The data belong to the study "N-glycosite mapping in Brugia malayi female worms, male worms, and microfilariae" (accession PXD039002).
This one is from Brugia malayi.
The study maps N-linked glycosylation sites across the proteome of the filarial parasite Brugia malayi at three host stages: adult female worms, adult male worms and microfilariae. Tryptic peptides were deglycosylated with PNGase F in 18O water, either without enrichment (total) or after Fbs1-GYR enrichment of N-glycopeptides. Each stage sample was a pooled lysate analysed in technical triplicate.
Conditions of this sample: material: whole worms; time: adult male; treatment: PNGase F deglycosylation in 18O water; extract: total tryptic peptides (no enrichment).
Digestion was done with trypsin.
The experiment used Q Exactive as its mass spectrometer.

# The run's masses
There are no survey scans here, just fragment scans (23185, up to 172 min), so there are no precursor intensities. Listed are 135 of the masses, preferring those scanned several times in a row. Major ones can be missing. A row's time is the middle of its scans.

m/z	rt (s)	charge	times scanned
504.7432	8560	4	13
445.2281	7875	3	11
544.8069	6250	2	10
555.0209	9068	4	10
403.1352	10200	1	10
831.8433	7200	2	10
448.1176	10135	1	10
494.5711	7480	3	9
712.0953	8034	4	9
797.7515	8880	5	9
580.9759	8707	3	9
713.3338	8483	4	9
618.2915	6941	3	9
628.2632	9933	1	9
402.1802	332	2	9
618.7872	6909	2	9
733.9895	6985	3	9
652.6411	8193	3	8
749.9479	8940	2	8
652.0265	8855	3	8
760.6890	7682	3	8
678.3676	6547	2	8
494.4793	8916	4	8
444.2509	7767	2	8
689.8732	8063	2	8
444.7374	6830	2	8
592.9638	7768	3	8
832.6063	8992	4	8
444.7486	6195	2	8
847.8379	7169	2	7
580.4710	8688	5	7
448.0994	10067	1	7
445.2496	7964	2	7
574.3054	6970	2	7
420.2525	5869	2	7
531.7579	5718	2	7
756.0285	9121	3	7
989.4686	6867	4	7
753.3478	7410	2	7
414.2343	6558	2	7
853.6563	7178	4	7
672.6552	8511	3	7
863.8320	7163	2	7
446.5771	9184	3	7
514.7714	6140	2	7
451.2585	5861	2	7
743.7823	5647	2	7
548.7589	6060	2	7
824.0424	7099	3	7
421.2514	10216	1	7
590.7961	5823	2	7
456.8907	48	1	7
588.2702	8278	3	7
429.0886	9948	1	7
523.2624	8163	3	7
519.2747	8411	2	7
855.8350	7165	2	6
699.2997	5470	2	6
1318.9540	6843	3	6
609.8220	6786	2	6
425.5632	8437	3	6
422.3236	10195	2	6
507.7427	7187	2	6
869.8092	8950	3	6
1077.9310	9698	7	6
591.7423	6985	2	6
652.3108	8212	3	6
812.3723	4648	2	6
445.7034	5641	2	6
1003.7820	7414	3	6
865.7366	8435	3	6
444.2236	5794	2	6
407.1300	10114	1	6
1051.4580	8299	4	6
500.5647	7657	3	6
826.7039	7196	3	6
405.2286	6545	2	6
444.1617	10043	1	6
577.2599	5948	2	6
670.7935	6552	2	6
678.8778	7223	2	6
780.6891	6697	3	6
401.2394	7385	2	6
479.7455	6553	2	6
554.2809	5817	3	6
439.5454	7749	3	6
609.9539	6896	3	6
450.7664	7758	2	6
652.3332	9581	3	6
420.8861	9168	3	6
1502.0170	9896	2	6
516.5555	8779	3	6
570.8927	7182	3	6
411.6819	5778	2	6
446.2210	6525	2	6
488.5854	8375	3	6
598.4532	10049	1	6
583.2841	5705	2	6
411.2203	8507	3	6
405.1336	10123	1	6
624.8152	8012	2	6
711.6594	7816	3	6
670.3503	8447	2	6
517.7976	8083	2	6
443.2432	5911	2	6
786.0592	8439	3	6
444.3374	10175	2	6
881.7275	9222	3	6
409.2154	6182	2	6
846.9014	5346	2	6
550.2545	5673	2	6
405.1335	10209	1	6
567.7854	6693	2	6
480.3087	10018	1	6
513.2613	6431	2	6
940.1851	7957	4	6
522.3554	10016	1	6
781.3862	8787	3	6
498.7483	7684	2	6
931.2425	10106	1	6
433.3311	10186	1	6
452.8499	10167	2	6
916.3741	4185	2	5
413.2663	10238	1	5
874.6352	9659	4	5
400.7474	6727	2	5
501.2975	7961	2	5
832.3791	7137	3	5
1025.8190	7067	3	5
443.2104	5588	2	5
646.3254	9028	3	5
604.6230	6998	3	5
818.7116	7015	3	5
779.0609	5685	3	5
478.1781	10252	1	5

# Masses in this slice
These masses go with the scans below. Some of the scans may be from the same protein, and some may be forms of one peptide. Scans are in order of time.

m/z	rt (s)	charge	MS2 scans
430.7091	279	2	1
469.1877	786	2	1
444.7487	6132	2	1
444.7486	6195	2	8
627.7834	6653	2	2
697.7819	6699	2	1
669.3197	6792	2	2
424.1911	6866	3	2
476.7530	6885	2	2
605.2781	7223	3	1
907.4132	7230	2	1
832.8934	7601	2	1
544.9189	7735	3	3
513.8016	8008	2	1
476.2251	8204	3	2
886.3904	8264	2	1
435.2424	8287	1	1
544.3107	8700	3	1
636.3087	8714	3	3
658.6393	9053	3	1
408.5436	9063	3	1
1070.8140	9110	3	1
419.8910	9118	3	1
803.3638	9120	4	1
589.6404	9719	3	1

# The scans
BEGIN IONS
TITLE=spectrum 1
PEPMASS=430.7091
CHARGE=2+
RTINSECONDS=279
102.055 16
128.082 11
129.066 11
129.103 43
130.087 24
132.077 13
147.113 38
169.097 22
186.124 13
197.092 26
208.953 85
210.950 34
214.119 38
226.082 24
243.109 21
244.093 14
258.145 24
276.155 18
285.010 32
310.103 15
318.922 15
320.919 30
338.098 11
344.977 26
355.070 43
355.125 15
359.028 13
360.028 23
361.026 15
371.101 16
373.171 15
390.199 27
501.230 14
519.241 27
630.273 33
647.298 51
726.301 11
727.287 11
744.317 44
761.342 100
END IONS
Matches: {"VNQENEK": 0.99}
Annotation:
| m/z | ion |
|---|---|
| 761.342 | y(6) |
| 647.298 | y(5) |
| 744.317 | y(6)-NH3 |
| 129.103 | y(1)-H2O |
| 214.119 | b(2) |
| 147.113 | y(1) |
| 630.273 | y(5)-NH3 |
| 390.199 | y(3) |
| 519.241 | y(4) |
| 197.092 | b(2)-NH3 |
| 226.082 | internal-EN-H2O |
| 130.087 | y(1)-NH3 |
| 258.145 | y(2)-H2O |
| 243.109 | internal-NQ |
| 276.155 | y(2) |
| 102.055 | imm E |
| 373.171 | y(3)-NH3 |
| 501.230 | y(4)-H2O |
| 244.093 | internal-EN |
| 186.124 | a(2) |

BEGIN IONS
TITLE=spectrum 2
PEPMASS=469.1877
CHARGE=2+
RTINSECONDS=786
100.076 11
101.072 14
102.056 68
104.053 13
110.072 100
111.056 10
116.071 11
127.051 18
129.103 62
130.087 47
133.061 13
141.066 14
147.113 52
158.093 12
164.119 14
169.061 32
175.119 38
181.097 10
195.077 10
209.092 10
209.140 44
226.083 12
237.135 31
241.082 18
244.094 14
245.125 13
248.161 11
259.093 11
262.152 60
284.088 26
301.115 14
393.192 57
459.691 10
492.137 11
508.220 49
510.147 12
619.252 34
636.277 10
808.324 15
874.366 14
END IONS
Matches: {"EGDQDMSR": 0.99}
Annotation:
| m/z | ion |
|---|---|
| 102.056 | a(1) |
| 262.152 | y(2) |
| 393.192 | y(3) |
| 508.220 | y(4) |
| 175.119 | y(1) |
| 619.252 | y(5)-NH3 |
| 169.061 | b(2)-H2O |
| 284.088 | b(3)-H2O |
| 808.324 | y(7) |
| 301.115 | internal-GDQ |
| 101.072 | imm Q |
| 244.094 | internal-DQ |
| 245.125 | y(2)-NH3 |
| 104.053 | imm M |
| 158.093 | y(1)-NH3 |
| 636.277 | y(5) |

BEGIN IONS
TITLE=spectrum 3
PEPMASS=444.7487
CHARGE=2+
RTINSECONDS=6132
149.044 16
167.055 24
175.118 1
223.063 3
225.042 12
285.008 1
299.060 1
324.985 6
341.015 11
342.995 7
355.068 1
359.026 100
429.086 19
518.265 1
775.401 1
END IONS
Matches: {"LGSLSQQR": 0.90}
Annotation:
| m/z | ion |
|---|---|
| 518.265 | y(4) |
| 775.401 | y(7) |
| 175.118 | y(1) |

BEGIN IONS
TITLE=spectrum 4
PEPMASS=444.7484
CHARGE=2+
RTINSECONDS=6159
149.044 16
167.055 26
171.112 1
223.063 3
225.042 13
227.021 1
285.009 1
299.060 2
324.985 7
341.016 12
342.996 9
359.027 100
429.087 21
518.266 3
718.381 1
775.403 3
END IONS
Matches: {"LGSLSQQR": 0.90}
Annotation:
| m/z | ion |
|---|---|
| 775.403 | y(7) |
| 518.266 | y(4) |
| 718.381 | y(6) |
| 171.112 | b(2) |

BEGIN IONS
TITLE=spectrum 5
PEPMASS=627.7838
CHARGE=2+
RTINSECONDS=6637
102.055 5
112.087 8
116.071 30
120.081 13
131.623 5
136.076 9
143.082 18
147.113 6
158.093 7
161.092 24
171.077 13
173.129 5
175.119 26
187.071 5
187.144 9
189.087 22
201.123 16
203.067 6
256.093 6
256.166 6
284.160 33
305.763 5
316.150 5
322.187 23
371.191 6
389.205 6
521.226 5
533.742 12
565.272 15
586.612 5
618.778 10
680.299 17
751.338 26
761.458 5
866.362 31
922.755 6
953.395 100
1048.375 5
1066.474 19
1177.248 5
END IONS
Matches: {"STISDADNEFR": 0.99}
Annotation:
| m/z | ion |
|---|---|
| 953.395 | y(8) |
| 284.160 | b(3)-H2O |
| 866.362 | y(7) |
| 751.338 | y(6) |
| 175.119 | y(1) |
| 161.092 | a(2) |
| 322.187 | y(2) |
| 189.087 | b(2) |
| 1066.474 | y(9) |
| 680.299 | y(5) |
| 201.123 | internal-IS |
| 565.272 | y(4) |
| 120.081 | imm F |
| 171.077 | b(2)-H2O |
| 533.742 | y(9)(2+) |
| 618.778 | parent-H2O(2+) |
| 112.087 | imm R-NH3 |
| 158.093 | y(1)-NH3 |
| 389.205 | b(4) |
| 203.067 | internal-SD |
| 371.191 | b(4)-H2O |
| 173.129 | internal-IS-CO |
| 187.071 | internal-DA |
| 316.150 | internal-ISD |
| 102.055 | imm E |

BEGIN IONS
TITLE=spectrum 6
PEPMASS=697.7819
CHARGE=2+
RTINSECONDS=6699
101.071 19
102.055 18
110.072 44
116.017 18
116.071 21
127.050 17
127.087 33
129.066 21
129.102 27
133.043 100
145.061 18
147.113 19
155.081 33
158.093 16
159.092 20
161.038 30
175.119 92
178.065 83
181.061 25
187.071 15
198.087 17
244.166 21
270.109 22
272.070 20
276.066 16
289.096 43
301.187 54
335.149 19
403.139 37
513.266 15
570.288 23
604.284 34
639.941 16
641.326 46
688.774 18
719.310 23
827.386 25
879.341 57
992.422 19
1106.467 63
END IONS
Matches: {"C(+57.02)QNIC(+57.02)DQWDR": 0.99}
Annotation:
| m/z | ion |
|---|---|
| 133.043 | a(1) |
| 175.119 | y(1) |
| 1106.467 | y(8) |
| 879.341 | y(6) |
| 289.096 | b(2) |
| 403.139 | b(3) |
| 604.284 | y(4) |
| 719.310 | y(5) |
| 272.070 | b(2)-NH3 |
| 159.092 | imm W |
| 992.422 | y(7) |
| 101.071 | imm Q |
| 688.774 | parent-H2O(2+) |
| 276.066 | internal-C(+57.02)D |
| 158.093 | y(1)-NH3 |

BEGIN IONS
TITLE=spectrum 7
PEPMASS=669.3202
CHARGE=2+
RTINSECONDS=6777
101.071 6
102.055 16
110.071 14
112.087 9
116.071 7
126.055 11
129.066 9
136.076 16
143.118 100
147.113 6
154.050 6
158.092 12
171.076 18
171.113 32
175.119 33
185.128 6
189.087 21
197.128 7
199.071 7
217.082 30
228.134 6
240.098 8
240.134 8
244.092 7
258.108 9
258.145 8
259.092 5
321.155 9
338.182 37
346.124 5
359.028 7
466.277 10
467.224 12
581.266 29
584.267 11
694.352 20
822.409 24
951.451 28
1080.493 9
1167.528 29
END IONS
Matches: {"GISEEQLNEYR": 0.99}
Annotation:
| m/z | ion |
|---|---|
| 143.118 | a(2) |
| 338.182 | y(2) |
| 175.119 | y(1) |
| 171.113 | b(2) |
| 217.082 | internal-SE |
| 1167.528 | y(9) |
| 581.266 | y(4) |
| 951.451 | y(7) |
| 822.409 | y(6) |
| 189.087 | internal-SE-CO |
| 694.352 | y(5) |
| 136.076 | imm Y |
| 102.055 | imm E |
| 467.224 | y(3) |
| 158.092 | y(1)-NH3 |
| 584.267 | y(9)(2+) |
| 321.155 | y(2)-NH3 |
| 1080.493 | y(8) |
| 258.108 | internal-EQ |
| 112.087 | imm R-NH3 |
| 258.145 | b(3) |
| 240.098 | internal-EQ-H2O |
| 240.134 | b(3)-H2O |
| 199.071 | internal-SE-H2O |
| 244.092 | internal-NE |
| 101.071 | imm Q |
| 228.134 | internal-LN |
| 259.092 | internal-EE |
| 346.124 | internal-SEE |

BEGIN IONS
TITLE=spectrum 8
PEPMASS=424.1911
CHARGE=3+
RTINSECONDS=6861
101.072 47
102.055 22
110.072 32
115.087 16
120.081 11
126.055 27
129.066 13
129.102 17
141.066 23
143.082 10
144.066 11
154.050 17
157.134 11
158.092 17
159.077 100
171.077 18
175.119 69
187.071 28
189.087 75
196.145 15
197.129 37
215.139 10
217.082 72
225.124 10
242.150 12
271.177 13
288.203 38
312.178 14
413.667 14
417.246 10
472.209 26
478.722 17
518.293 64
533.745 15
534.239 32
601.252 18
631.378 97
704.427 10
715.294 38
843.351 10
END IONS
Matches: {"DAQLQNEC(+57.02)HR": 0.99}
Annotation:
| m/z | ion |
|---|---|
| 159.077 | a(2) |
| 175.119 | y(1) |
| 101.072 | imm Q |
| 715.294 | y(5) |
| 534.239 | y(8)-NH3(2+) |
| 110.072 | imm H |
| 187.071 | b(2) |
| 472.209 | y(3) |
| 102.055 | imm E |
| 601.252 | y(4) |
| 478.722 | y(7)(2+) |
| 158.092 | y(1)-NH3 |
| 533.745 | y(8)-H2O(2+) |
| 312.178 | y(2) |
| 413.667 | y(6)-NH3(2+) |
| 843.351 | y(6) |

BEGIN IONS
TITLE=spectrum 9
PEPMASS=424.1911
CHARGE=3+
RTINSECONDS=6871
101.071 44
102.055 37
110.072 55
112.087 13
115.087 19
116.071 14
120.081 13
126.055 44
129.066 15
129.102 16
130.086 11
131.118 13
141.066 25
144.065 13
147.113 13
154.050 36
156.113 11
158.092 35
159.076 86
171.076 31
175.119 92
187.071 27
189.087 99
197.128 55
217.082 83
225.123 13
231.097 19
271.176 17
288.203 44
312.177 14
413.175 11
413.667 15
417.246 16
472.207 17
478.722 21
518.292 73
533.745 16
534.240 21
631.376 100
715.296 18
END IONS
The same precursor as scan 8 and at about the same time. Recurring here: that scan's b(2), y(1), y(2), y(3), y(5) and y(7)(2+).
Matches: {"DAQLQNEC(+57.02)HR": 0.99}
Annotation:
| m/z | ion |
|---|---|
| 175.119 | y(1) |
| 159.076 | a(2) |
| 110.072 | imm H |
| 101.071 | imm Q |
| 102.055 | imm E |
| 158.092 | y(1)-NH3 |
| 187.071 | b(2) |
| 478.722 | y(7)(2+) |
| 534.240 | y(8)-NH3(2+) |
| 715.296 | y(5) |
| 472.207 | y(3) |
| 533.745 | y(8)-H2O(2+) |
| 413.667 | y(6)-NH3(2+) |
| 312.177 | y(2) |
| 112.087 | imm R-NH3 |
| 413.175 | y(6)-H2O(2+) |

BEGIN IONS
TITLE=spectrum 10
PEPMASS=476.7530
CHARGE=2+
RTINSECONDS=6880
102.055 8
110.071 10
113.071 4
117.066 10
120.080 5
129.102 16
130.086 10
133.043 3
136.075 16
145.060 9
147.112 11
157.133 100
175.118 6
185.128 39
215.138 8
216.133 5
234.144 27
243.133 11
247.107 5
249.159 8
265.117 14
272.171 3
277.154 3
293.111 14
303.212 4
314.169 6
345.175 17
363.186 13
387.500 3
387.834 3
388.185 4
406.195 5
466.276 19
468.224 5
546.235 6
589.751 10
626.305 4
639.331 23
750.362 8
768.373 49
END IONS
Matches: {"ALEYIESK": 0.99}
Annotation:
| m/z | ion |
|---|---|
| 157.133 | a(2) |
| 768.373 | y(6) |
| 185.128 | b(2) |
| 234.144 | y(2) |
| 639.331 | y(5) |
| 345.175 | y(3)-H2O |
| 136.075 | imm Y |
| 129.102 | y(1)-H2O |
| 265.117 | internal-EY-CO |
| 293.111 | internal-EY |
| 363.186 | y(3) |
| 147.112 | y(1) |
| 243.133 | internal-LE |
| 130.086 | y(1)-NH3 |
| 750.362 | y(6)-H2O |
| 249.159 | internal-YI-CO |
| 102.055 | imm E |
| 215.138 | internal-LE-CO |
| 314.169 | b(3) |
| 216.133 | y(2)-H2O |
| 406.195 | internal-LEY |
| 388.185 | internal-LEY-H2O |
| 277.154 | internal-YI |

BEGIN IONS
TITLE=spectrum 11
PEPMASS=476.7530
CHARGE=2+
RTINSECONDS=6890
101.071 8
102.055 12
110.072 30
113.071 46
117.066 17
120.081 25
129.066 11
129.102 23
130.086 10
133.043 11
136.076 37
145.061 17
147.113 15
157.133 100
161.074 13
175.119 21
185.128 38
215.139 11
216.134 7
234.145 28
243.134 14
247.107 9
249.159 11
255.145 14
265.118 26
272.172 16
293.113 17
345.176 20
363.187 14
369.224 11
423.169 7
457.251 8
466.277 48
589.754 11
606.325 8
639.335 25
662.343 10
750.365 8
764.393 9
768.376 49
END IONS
The same precursor as scan 10 and at about the same time. Shared peaks include that scan's b(2), y(1), y(2), y(3), y(5) and y(6).
Matches: {"ALEYIESK": 0.99}
Annotation:
| m/z | ion |
|---|---|
| 157.133 | a(2) |
| 768.376 | y(6) |
| 185.128 | b(2) |
| 136.076 | imm Y |
| 234.145 | y(2) |
| 265.118 | internal-EY-CO |
| 639.335 | y(5) |
| 129.102 | y(1)-H2O |
| 345.176 | y(3)-H2O |
| 293.113 | internal-EY |
| 147.113 | y(1) |
| 243.134 | internal-LE |
| 363.187 | y(3) |
| 102.055 | imm E |
| 215.139 | internal-LE-CO |
| 130.086 | y(1)-NH3 |
| 750.365 | y(6)-H2O |
| 216.134 | y(2)-H2O |

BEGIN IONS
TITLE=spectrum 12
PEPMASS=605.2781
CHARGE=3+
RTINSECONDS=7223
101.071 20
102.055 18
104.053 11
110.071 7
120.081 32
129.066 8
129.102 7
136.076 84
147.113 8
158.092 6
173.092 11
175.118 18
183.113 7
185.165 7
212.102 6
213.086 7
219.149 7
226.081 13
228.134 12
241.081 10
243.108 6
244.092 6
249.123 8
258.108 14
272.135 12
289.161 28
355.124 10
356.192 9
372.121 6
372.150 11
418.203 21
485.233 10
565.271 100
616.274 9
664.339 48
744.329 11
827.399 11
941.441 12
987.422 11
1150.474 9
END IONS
Matches: {"INQEMQENYVFENR": 0.99}
Annotation:
| m/z | ion |
|---|---|
| 565.271 | y(4) |
| 136.076 | imm Y |
| 664.339 | y(5) |
| 120.081 | imm F |
| 289.161 | y(2) |
| 418.203 | y(3) |
| 101.071 | imm Q |
| 102.055 | imm E |
| 175.118 | y(1) |
| 258.108 | internal-QE |
| 226.081 | internal-EN-H2O |
| 272.135 | y(2)-NH3 |
| 228.134 | b(2) |
| 941.441 | y(7) |
| 987.422 | b(8) |
| 104.053 | imm M |
| 827.399 | y(6) |
| 372.150 | internal-NQE |
| 744.329 | b(6) |
| 485.233 | b(4) |
| 356.192 | b(3) |
| 1150.474 | b(9) |
| 616.274 | b(5) |
| 243.108 | internal-NQ |
| 158.092 | y(1)-NH3 |
| 244.092 | internal-EN |

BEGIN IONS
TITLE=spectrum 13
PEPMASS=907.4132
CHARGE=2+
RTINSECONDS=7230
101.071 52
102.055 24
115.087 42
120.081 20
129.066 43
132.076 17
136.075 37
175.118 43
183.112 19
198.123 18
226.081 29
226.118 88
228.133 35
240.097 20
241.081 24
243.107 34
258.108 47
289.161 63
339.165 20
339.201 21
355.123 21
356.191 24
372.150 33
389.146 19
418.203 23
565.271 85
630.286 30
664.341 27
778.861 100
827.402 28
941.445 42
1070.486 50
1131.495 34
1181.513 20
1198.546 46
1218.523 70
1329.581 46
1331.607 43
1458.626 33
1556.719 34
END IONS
Same neutral mass as scan 12, at another charge and at about the same time. Recurring here: scan 12's b(3), y(1), y(2), y(3), y(4), y(5), y(6) and y(7).
Matches: {"INQEMQENYVFENR": 0.99}
Annotation:
| m/z | ion |
|---|---|
| 565.271 | y(4) |
| 289.161 | y(2) |
| 101.071 | imm Q |
| 1070.486 | y(8) |
| 258.108 | internal-QE |
| 1329.581 | y(10) |
| 1198.546 | y(9) |
| 175.118 | y(1) |
| 941.445 | y(7) |
| 136.075 | imm Y |
| 228.133 | b(2) |
| 243.107 | internal-NQ |
| 372.150 | internal-NQE |
| 1458.626 | y(11) |
| 827.402 | y(6) |
| 664.341 | y(5) |
| 102.055 | imm E |
| 356.191 | b(3) |
| 418.203 | y(3) |
| 339.165 | b(3)-NH3 |
| 1181.513 | y(9)-NH3 |
| 240.097 | internal-QE-H2O |
| 120.081 | imm F |
| 389.146 | internal-QEM |

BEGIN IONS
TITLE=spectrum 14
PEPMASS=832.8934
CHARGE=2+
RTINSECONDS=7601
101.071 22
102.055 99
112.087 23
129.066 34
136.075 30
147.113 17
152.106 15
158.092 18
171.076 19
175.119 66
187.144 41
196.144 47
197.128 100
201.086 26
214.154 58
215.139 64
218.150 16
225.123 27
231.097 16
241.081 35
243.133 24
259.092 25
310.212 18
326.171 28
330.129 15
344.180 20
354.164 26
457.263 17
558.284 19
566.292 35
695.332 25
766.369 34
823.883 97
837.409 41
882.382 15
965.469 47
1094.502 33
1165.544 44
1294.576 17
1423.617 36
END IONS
Matches: {"QLEEAEQAAEYLDR": 0.99}
Annotation:
| m/z | ion |
|---|---|
| 102.055 | imm E |
| 823.883 | parent-H2O(2+) |
| 175.119 | y(1) |
| 215.139 | internal-LE-CO |
| 214.154 | a(2) |
| 965.469 | y(8) |
| 1165.544 | y(10) |
| 837.409 | y(7) |
| 1423.617 | y(12) |
| 566.292 | y(4) |
| 241.081 | internal-EE-H2O |
| 766.369 | y(6) |
| 1094.502 | y(9) |
| 136.075 | imm Y |
| 225.123 | b(2)-NH3 |
| 201.086 | internal-EA |
| 354.164 | b(3)-NH3 |
| 695.332 | y(5) |
| 259.092 | internal-EE |
| 243.133 | internal-LE |
| 112.087 | imm R-NH3 |
| 101.071 | a(1) |
| 158.092 | y(1)-NH3 |
| 1294.576 | y(11) |
| 231.097 | internal-EE-CO |
| 330.129 | internal-EEA |
| 882.382 | b(8)-NH3 |

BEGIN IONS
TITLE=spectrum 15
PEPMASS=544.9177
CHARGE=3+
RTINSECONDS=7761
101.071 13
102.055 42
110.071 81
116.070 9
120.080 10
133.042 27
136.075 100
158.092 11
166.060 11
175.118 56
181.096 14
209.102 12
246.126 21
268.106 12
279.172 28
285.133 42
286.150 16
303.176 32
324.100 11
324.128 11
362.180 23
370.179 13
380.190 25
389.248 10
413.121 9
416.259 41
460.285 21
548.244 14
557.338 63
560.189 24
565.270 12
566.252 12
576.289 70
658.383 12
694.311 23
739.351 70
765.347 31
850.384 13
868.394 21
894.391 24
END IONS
Matches: {"ELHADQAEYC(+57.02)IQR": 0.99}
Annotation:
| m/z | ion |
|---|---|
| 136.075 | imm Y |
| 110.071 | imm H |
| 576.289 | y(4) |
| 739.351 | y(5) |
| 175.118 | y(1) |
| 102.055 | a(1) |
| 416.259 | y(3) |
| 303.176 | y(2) |
| 765.347 | b(7) |
| 133.042 | imm C(cam) |
| 380.190 | b(3) |
| 894.391 | b(8) |
| 694.311 | b(6) |
| 362.180 | b(3)-H2O |
| 868.394 | y(6) |
| 286.150 | y(2)-NH3 |
| 548.244 | b(5)-H2O |
| 850.384 | y(6)-H2O |
| 370.179 | y(5)(2+) |
| 101.071 | imm Q |
| 566.252 | b(5) |
| 209.102 | internal-HA |
| 324.128 | internal-HAD |
| 158.092 | y(1)-NH3 |
| 324.100 | internal-YC(+57.02) |
Likely also present: FHC(+57.02)DPNSDTPATIR, charge 3, m/z 544.25; its peaks: b(2) 285.133, y(3) 389.248, y(4) 460.285, y(5) 557.338, b(4) 560.189, y(6) 658.383

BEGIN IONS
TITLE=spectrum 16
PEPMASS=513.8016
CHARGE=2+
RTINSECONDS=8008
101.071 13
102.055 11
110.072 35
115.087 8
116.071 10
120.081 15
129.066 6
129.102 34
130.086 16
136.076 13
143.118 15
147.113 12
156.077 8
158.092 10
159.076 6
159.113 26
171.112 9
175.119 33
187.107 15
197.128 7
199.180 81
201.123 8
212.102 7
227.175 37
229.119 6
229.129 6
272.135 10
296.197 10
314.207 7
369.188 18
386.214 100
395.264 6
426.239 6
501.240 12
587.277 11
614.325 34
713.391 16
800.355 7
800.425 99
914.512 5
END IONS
Matches: {"ILSVLDPNR": 0.99}
Annotation:
| m/z | ion |
|---|---|
| 386.214 | y(3) |
| 800.425 | y(7) |
| 199.180 | a(2) |
| 227.175 | b(2) |
| 614.325 | y(5) |
| 175.119 | y(1) |
| 159.113 | internal-SV-CO |
| 369.188 | y(3)-NH3 |
| 713.391 | y(6) |
| 187.107 | internal-SV |
| 501.240 | y(4) |
| 158.092 | y(1)-NH3 |
| 296.197 | b(3)-H2O |
| 272.135 | y(2)-NH3 |
| 201.123 | internal-LS |
| 212.102 | internal-PN |
| 314.207 | b(3) |
| 395.264 | b(4)-H2O |
| 229.119 | internal-LD |

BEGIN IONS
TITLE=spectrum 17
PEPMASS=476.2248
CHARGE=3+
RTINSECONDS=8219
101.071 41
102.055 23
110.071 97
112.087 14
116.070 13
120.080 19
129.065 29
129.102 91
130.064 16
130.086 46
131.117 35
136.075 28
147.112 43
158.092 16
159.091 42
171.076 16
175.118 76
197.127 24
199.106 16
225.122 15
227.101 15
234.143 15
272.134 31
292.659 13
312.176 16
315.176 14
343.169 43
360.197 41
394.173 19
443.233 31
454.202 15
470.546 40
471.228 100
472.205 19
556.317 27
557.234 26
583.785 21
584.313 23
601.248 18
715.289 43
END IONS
Relative to scan 8, the neutral mass is about 156.10 Da heavier. Shared peaks include scan 8's y(1), y(2), y(3), y(4) and y(5). Moved by the same mass: scan 8's b(2) to 343.169 (b(3) here).
Matches: {"RDAQLQNEC(+57.02)HR": 0.99}
Annotation:
| m/z | ion |
|---|---|
| 471.228 | b(4) |
| 110.071 | imm H |
| 175.118 | y(1) |
| 715.289 | y(5) |
| 343.169 | b(3) |
| 101.071 | imm Q |
| 470.546 | parent-NH3(3+) |
| 272.134 | b(2) |
| 443.233 | a(4) |
| 556.317 | a(5) |
| 102.055 | imm E |
| 584.313 | b(5) |
| 472.205 | y(3) |
| 601.248 | y(4) |
| 312.176 | y(2) |
| 158.092 | y(1)-NH3 |
| 454.202 | b(4)-NH3 |
| 315.176 | a(3) |
| 112.087 | imm R-NH3 |
| 292.659 | b(5)(2+) |

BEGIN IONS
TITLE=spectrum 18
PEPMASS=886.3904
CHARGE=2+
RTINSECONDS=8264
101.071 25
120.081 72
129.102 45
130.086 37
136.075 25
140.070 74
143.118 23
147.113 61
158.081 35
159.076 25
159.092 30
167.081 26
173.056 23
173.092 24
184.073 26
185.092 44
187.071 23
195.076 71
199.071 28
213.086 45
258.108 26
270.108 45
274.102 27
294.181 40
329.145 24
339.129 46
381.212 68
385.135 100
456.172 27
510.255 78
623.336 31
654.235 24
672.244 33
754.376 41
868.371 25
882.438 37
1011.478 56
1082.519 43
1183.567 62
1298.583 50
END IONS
Matches: {"ETGDADTAEQMIESFK": 0.99}
Annotation:
| m/z | ion |
|---|---|
| 385.135 | b(4)-H2O |
| 510.255 | y(4) |
| 120.081 | imm F |
| 381.212 | y(3) |
| 1183.567 | y(10) |
| 147.113 | y(1) |
| 1011.478 | y(8) |
| 1298.583 | y(11) |
| 270.108 | b(3)-H2O |
| 129.102 | y(1)-H2O |
| 213.086 | b(2)-H2O |
| 1082.519 | y(9) |
| 754.376 | y(6) |
| 294.181 | y(2) |
| 882.438 | y(7) |
| 130.086 | y(1)-NH3 |
| 672.244 | b(7)-H2O |
| 623.336 | y(5) |
| 456.172 | b(5)-H2O |
| 274.102 | internal-TGD |
| 258.108 | internal-EQ |
| 159.076 | internal-TG |
| 101.071 | imm Q |
| 173.092 | internal-TA |
| 329.145 | internal-AEQ |
| 187.071 | internal-DA |
| 173.056 | internal-GD |

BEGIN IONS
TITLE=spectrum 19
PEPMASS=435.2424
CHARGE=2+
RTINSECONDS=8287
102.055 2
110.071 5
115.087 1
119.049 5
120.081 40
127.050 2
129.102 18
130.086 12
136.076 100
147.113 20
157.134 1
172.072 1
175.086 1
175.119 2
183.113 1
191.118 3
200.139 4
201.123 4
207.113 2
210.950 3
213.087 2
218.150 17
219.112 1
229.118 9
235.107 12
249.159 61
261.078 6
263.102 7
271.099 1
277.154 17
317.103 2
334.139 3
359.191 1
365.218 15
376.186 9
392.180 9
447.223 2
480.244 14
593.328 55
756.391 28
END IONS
Matches: {"LYLDFAK": 0.99}
Annotation:
| m/z | ion |
|---|---|
| 136.076 | imm Y |
| 249.159 | a(2) |
| 593.328 | y(5) |
| 120.081 | imm F |
| 756.391 | y(6) |
| 147.113 | y(1) |
| 129.102 | y(1)-H2O |
| 277.154 | b(2) |
| 218.150 | y(2) |
| 365.218 | y(3) |
| 480.244 | y(4) |
| 235.107 | internal-DF-CO |
| 130.086 | y(1)-NH3 |
| 229.118 | internal-LD |
| 392.180 | internal-YLD |
| 376.186 | internal-LDF |
| 263.102 | internal-DF |
| 201.123 | y(2)-NH3 |
| 200.139 | y(2)-H2O |
| 191.118 | internal-FA-CO |
| 334.139 | internal-DFA |
| 447.223 | internal-LDFA |
| 219.112 | internal-FA |

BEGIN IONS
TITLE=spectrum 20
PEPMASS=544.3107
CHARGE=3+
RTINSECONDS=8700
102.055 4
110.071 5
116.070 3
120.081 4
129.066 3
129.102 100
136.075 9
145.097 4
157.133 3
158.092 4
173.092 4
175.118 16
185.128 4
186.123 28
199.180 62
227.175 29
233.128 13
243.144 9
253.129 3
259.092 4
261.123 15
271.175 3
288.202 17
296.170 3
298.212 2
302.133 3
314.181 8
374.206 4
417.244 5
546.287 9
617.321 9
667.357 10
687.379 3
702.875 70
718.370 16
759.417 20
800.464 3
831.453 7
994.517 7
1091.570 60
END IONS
Matches: {"ILAGGKPYITAEEIR": 0.99}
Annotation:
| m/z | ion |
|---|---|
| 702.875 | y(13)(2+) |
| 199.180 | a(2) |
| 1091.570 | y(9) |
| 227.175 | b(2) |
| 186.123 | internal-GK |
| 759.417 | y(14)(2+) |
| 288.202 | y(2) |
| 718.370 | y(6) |
| 175.118 | y(1) |
| 261.123 | internal-PY |
| 233.128 | internal-PY-CO |
| 667.357 | y(12)(2+) |
| 243.144 | internal-GGK |
| 136.075 | imm Y |
| 546.287 | y(4) |
| 617.321 | y(5) |
| 314.181 | internal-AGGK |
| 831.453 | y(7) |
| 994.517 | y(8) |
| 417.244 | y(3) |
| 173.092 | internal-TA |
| 259.092 | internal-EE |
| 158.092 | y(1)-NH3 |
| 185.128 | internal-LA |
| 374.206 | internal-PYI |
| 102.055 | imm E |
| 145.097 | internal-TA-CO |
| 157.133 | internal-LA-CO |
| 271.175 | y(2)-NH3 |
| 302.133 | internal-TAE |
| 800.464 | b(8) |
| 129.066 | internal-AG |
| 298.212 | b(3) |

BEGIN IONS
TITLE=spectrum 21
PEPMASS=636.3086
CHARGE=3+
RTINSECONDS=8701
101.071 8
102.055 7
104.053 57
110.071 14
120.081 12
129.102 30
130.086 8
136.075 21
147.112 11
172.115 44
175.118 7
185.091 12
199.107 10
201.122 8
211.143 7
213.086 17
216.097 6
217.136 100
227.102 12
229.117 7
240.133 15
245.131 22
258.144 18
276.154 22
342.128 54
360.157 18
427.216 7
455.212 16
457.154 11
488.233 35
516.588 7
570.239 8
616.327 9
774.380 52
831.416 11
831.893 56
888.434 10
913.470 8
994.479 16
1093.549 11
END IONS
Matches: {"MLDPEDLVYSQKPDEK": 0.99}
Annotation:
| m/z | ion |
|---|---|
| 217.136 | a(2) |
| 104.053 | imm M |
| 831.893 | y(14)(2+) |
| 342.128 | internal-DPE |
| 774.380 | y(13)(2+) |
| 488.233 | y(4) |
| 129.102 | y(1)-H2O |
| 245.131 | b(2) |
| 276.154 | y(2) |
| 136.075 | imm Y |
| 360.157 | b(3) |
| 258.144 | y(2)-H2O |
| 213.086 | internal-DP |
| 455.212 | internal-LDPE |
| 994.479 | y(8) |
| 185.091 | internal-DP-CO |
| 227.102 | internal-PE |
| 1093.549 | y(9) |
| 457.154 | internal-DPED |
| 147.112 | y(1) |
| 831.416 | y(7) |
| 199.107 | internal-PE-CO |
| 888.434 | y(15)(2+) |
| 616.327 | y(5) |
| 130.086 | y(1)-NH3 |
| 201.122 | internal-LD-CO |
| 101.071 | imm Q |
| 229.117 | internal-LD |
| 102.055 | imm E |
| 516.588 | y(13)(3+) |
| 216.097 | internal-SQ |

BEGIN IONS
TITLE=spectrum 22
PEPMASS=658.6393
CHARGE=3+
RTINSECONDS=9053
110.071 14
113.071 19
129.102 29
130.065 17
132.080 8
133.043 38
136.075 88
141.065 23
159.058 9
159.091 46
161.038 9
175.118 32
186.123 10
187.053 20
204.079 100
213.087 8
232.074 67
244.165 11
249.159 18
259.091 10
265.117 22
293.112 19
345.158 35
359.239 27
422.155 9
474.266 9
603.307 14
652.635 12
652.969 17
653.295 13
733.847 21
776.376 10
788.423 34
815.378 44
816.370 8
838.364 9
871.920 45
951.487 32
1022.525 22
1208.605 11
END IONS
Matches: {"C(+57.02)ALYEEWAYGKEDALR": 0.99}
Annotation:
| m/z | ion |
|---|---|
| 204.079 | a(2) |
| 136.075 | imm Y |
| 232.074 | b(2) |
| 159.091 | imm W |
| 871.920 | y(14)(2+) |
| 815.378 | y(13)(2+) |
| 133.043 | a(1) |
| 345.158 | b(3) |
| 788.423 | y(7) |
| 175.118 | y(1) |
| 951.487 | y(8) |
| 359.239 | y(3) |
| 265.117 | internal-YE-CO |
| 1022.525 | y(9) |
| 733.847 | y(12)(2+) |
| 293.112 | internal-YE |
| 652.969 | parent-NH3(3+) |
| 603.307 | y(5) |
| 652.635 | parent-H2O(3+) |
| 1208.605 | y(10) |
| 259.091 | internal-EE |
| 186.123 | internal-GK |
| 474.266 | y(4) |
| 422.155 | internal-YEE |

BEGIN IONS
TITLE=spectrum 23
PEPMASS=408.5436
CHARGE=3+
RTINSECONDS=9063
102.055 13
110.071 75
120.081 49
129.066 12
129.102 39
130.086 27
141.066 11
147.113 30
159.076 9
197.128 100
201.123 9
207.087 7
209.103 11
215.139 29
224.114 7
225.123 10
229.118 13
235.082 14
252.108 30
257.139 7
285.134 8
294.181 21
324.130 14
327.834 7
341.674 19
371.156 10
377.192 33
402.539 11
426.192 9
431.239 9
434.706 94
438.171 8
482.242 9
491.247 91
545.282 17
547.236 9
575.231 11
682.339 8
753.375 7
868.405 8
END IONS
Matches: {"ELLDAHNHFK": 0.99}
Annotation:
| m/z | ion |
|---|---|
| 434.706 | y(7)(2+) |
| 491.247 | y(8)(2+) |
| 110.071 | imm H |
| 120.081 | imm F |
| 129.102 | y(1)-H2O |
| 377.192 | y(6)(2+) |
| 147.113 | y(1) |
| 252.108 | internal-HN |
| 215.139 | a(2) |
| 130.086 | y(1)-NH3 |
| 294.181 | y(2) |
| 341.674 | y(5)(2+) |
| 545.282 | y(4) |
| 324.130 | internal-DAH |
| 229.118 | internal-LD |
| 102.055 | a(1) |
| 209.103 | internal-AH |
| 402.539 | parent-H2O(3+) |
| 225.123 | b(2)-H2O |
| 201.123 | internal-LD-CO |
| 431.239 | y(3) |
| 482.242 | y(8)-H2O(2+) |
| 426.192 | y(7)-NH3(2+) |
| 682.339 | y(5) |
| 868.405 | y(7) |
| 285.134 | internal-HF |
| 438.171 | internal-DAHN |
| 327.834 | y(8)(3+) |
| 257.139 | internal-HF-CO |
| 224.114 | internal-HN-CO |
| 753.375 | y(6) |

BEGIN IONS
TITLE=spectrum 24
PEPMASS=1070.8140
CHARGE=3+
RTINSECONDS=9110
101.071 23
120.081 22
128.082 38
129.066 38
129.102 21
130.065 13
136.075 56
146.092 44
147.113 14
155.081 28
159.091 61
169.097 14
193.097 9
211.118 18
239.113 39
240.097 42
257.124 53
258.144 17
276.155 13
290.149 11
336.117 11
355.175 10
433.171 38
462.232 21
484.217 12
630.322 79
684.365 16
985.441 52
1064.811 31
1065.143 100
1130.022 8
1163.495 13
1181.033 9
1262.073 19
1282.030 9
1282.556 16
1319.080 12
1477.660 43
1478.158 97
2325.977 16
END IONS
Matches: {"QQPGYDYTQQEEEWDREGLLDPAWEK": 0.60}
Annotation:
| m/z | ion |
|---|---|
| 1065.143 | parent-NH3(3+) |
| 1478.158 | y(24)(2+) iso1 |
| 630.322 | y(5) |
| 159.091 | imm W |
| 136.075 | imm Y |
| 257.124 | b(2) |
| 985.441 | y(24)(3+) |
| 1477.660 | y(24)(2+) |
| 240.097 | b(2)-NH3 |
| 239.113 | b(2)-H2O |
| 433.171 | internal-PGYD |
| 1064.811 | parent-H2O(3+) |
| 155.081 | internal-PG |
| 101.071 | a(1) |
| 462.232 | y(3) |
| 129.102 | y(1)-H2O |
| 258.144 | y(2)-H2O |
| 169.097 | internal-PA |
| 147.113 | y(1) |
| 276.155 | y(2) |
| 1319.080 | y(21)(2+) |
| 484.217 | internal-PAWE |
| 336.117 | internal-GYD |
| 355.175 | internal-PAW |

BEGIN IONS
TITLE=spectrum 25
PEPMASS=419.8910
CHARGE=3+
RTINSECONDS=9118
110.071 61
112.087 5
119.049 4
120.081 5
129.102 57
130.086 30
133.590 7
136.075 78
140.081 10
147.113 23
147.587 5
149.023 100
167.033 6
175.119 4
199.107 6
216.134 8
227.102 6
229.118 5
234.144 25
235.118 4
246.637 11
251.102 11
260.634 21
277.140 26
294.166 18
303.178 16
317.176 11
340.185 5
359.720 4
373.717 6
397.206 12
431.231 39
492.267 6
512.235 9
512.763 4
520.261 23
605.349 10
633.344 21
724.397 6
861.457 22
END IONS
Matches: {"HRPELIDYSK": 0.99}
Annotation:
| m/z | ion |
|---|---|
| 136.075 | imm Y |
| 110.071 | imm H |
| 129.102 | y(1)-H2O |
| 431.231 | b(7)(2+) |
| 130.086 | y(1)-NH3 |
| 277.140 | b(2)-NH3 |
| 234.144 | y(2) |
| 520.261 | b(4) |
| 147.113 | y(1) |
| 861.457 | b(7) |
| 260.634 | b(4)(2+) |
| 633.344 | b(5) |
| 294.166 | b(2) |
| 397.206 | y(3) |
| 317.176 | b(5)(2+) |
| 251.102 | internal-YS |
| 605.349 | a(5) |
| 512.235 | y(4) |
| 216.134 | y(2)-H2O |
| 199.107 | y(3)(2+) |
| 227.102 | internal-PE |
| 492.267 | a(4) |
| 373.717 | b(6)(2+) |
| 229.118 | internal-ID |
| 147.587 | b(2)(2+) |
| 112.087 | imm R-NH3 |
| 340.185 | internal-PEL |
| 512.763 | b(8)(2+) |

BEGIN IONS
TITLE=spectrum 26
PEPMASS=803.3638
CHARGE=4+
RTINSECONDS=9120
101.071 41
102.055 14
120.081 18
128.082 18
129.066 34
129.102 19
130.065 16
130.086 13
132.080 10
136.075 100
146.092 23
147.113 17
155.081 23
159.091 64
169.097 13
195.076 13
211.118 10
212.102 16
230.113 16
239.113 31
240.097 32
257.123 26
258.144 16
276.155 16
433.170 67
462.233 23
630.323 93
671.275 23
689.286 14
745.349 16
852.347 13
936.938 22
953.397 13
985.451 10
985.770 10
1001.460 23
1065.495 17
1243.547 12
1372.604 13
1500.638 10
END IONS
Matches: {"QQPGYDYTQQEEEWDREGLLDPAWEK": 0.90}
Annotation:
| m/z | ion |
|---|---|
| 136.075 | imm Y |
| 630.323 | y(5) |
| 433.170 | internal-PGYD |
| 159.091 | imm W |
| 101.071 | a(1) |
| 240.097 | b(2)-NH3 |
| 239.113 | b(2)-H2O |
| 257.123 | b(2) |
| 462.233 | y(3) |
| 155.081 | internal-PG |
| 1001.460 | y(16)(2+) |
| 671.275 | b(6)-H2O |
| 936.938 | y(15)(2+) |
| 129.102 | y(1)-H2O |
| 1065.495 | y(17)(2+) |
| 147.113 | y(1) |
| 212.102 | internal-TQ-H2O |
| 258.144 | y(2)-H2O |
| 745.349 | y(6) |
| 230.113 | internal-TQ |
| 276.155 | y(2) |
| 689.286 | b(6) |
| 102.055 | imm E |
| 852.347 | b(7) |
| 953.397 | b(8) |
| 130.086 | y(1)-NH3 |
| 169.097 | internal-PA |

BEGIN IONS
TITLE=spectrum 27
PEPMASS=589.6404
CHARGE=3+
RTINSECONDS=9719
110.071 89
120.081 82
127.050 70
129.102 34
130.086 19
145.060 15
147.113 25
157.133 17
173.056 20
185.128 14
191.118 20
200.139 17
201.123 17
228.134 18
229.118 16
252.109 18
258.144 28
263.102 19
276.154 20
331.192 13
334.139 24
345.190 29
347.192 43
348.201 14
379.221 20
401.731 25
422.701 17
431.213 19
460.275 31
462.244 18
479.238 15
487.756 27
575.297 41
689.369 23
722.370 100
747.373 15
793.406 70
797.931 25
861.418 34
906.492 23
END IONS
Matches: {"GDPLHNLNLAFDIAEK": 0.99}
Annotation:
| m/z | ion |
|---|---|
| 722.370 | y(6) |
| 110.071 | imm H |
| 120.081 | imm F |
| 793.406 | y(7) |
| 347.192 | y(3) |
| 575.297 | y(5) |
| 861.418 | b(8) |
| 129.102 | y(1)-H2O |
| 460.275 | y(4) |
| 258.144 | y(2)-H2O |
| 487.756 | b(9)(2+) |
| 797.931 | y(14)(2+) |
| 147.113 | y(1) |
| 334.139 | internal-AFD |
| 906.492 | y(8) |
| 689.369 | internal-PLHNLN |
| 276.154 | y(2) |
| 173.056 | b(2) |
| 263.102 | internal-FD |
| 431.213 | b(8)(2+) |
| 130.086 | y(1)-NH3 |
| 228.134 | internal-NL |
| 252.109 | internal-HN |
| 462.244 | internal-PLHN |
| 157.133 | internal-LA-CO |
| 201.123 | internal-DI-CO |
| 422.701 | b(8)-NH3(2+) |
| 200.139 | internal-NL-CO |
| 229.118 | internal-DI |
| 479.238 | b(9)-NH3(2+) |
| 747.373 | b(7) |
| 145.060 | a(2) |
| 185.128 | internal-LA |
| 348.201 | internal-PLH |

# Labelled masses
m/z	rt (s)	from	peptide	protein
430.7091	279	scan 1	VNQENEK	Bma-atn-1
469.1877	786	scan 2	EGDQDMSR	Bma-atn-1
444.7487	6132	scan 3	LGSLSQQR	Bma-atn-1
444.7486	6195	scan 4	LGSLSQQR	Bma-atn-1
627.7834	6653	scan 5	STISDADNEFR	Bma-atn-1
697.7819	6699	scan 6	C(+57.02)QNIC(+57.02)DQWDR	Bma-atn-1
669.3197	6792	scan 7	GISEEQLNEYR	Bma-atn-1
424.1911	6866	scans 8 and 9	DAQLQNEC(+57.02)HR	Bma-atn-1
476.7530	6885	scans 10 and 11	ALEYIESK	Bma-atn-1
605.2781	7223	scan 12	INQEMQENYVFENR	Bma-atn-1
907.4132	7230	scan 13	INQEMQENYVFENR	Bma-atn-1
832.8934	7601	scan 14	QLEEAEQAAEYLDR	Bma-atn-1
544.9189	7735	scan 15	ELHADQAEYC(+57.02)IQR	Bma-atn-1
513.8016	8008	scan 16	ILSVLDPNR	Bma-atn-1
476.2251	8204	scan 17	RDAQLQNEC(+57.02)HR	Bma-atn-1
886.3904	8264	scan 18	ETGDADTAEQMIESFK	Bma-atn-1
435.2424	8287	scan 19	LYLDFAK	Bma-atn-1
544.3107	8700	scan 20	ILAGGKPYITAEEIR	Bma-atn-1
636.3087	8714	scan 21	MLDPEDLVYSQKPDEK	Bma-atn-1
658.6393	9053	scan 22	C(+57.02)ALYEEWAYGKEDALR	Bma-atn-1
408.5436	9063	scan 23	ELLDAHNHFK	Bma-atn-1
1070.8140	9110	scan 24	QQPGYDYTQQEEEWDREGLLDPAWEK (uncertain)	Bma-atn-1, if the peptide is right
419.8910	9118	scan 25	HRPELIDYSK	Bma-atn-1
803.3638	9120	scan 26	QQPGYDYTQQEEEWDREGLLDPAWEK	Bma-atn-1
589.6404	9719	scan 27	GDPLHNLNLAFDIAEK	Bma-atn-1

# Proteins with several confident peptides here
- Scans 1, 2, 3, 4, 5, 6, 7, 8, 9, 10, 11, 12, 13, 14, 15, 16, 17, 18, 19, 20, 21, 22, 23, 25, 26 and 27: 22 peptides of Alpha-actinin, sarcomeric (Bma-atn-1, A0A4E9FQY1). These scans cover residues 34-59, 124-131, 214-223, 227-242, 249-264, 296-302, 431-446, 504-521, 524-544, 574-594, 643-653, 720-733, 771-781, 815-831, 847-877 and 879-891 of its 917 residues. Scan 24 may belong here too.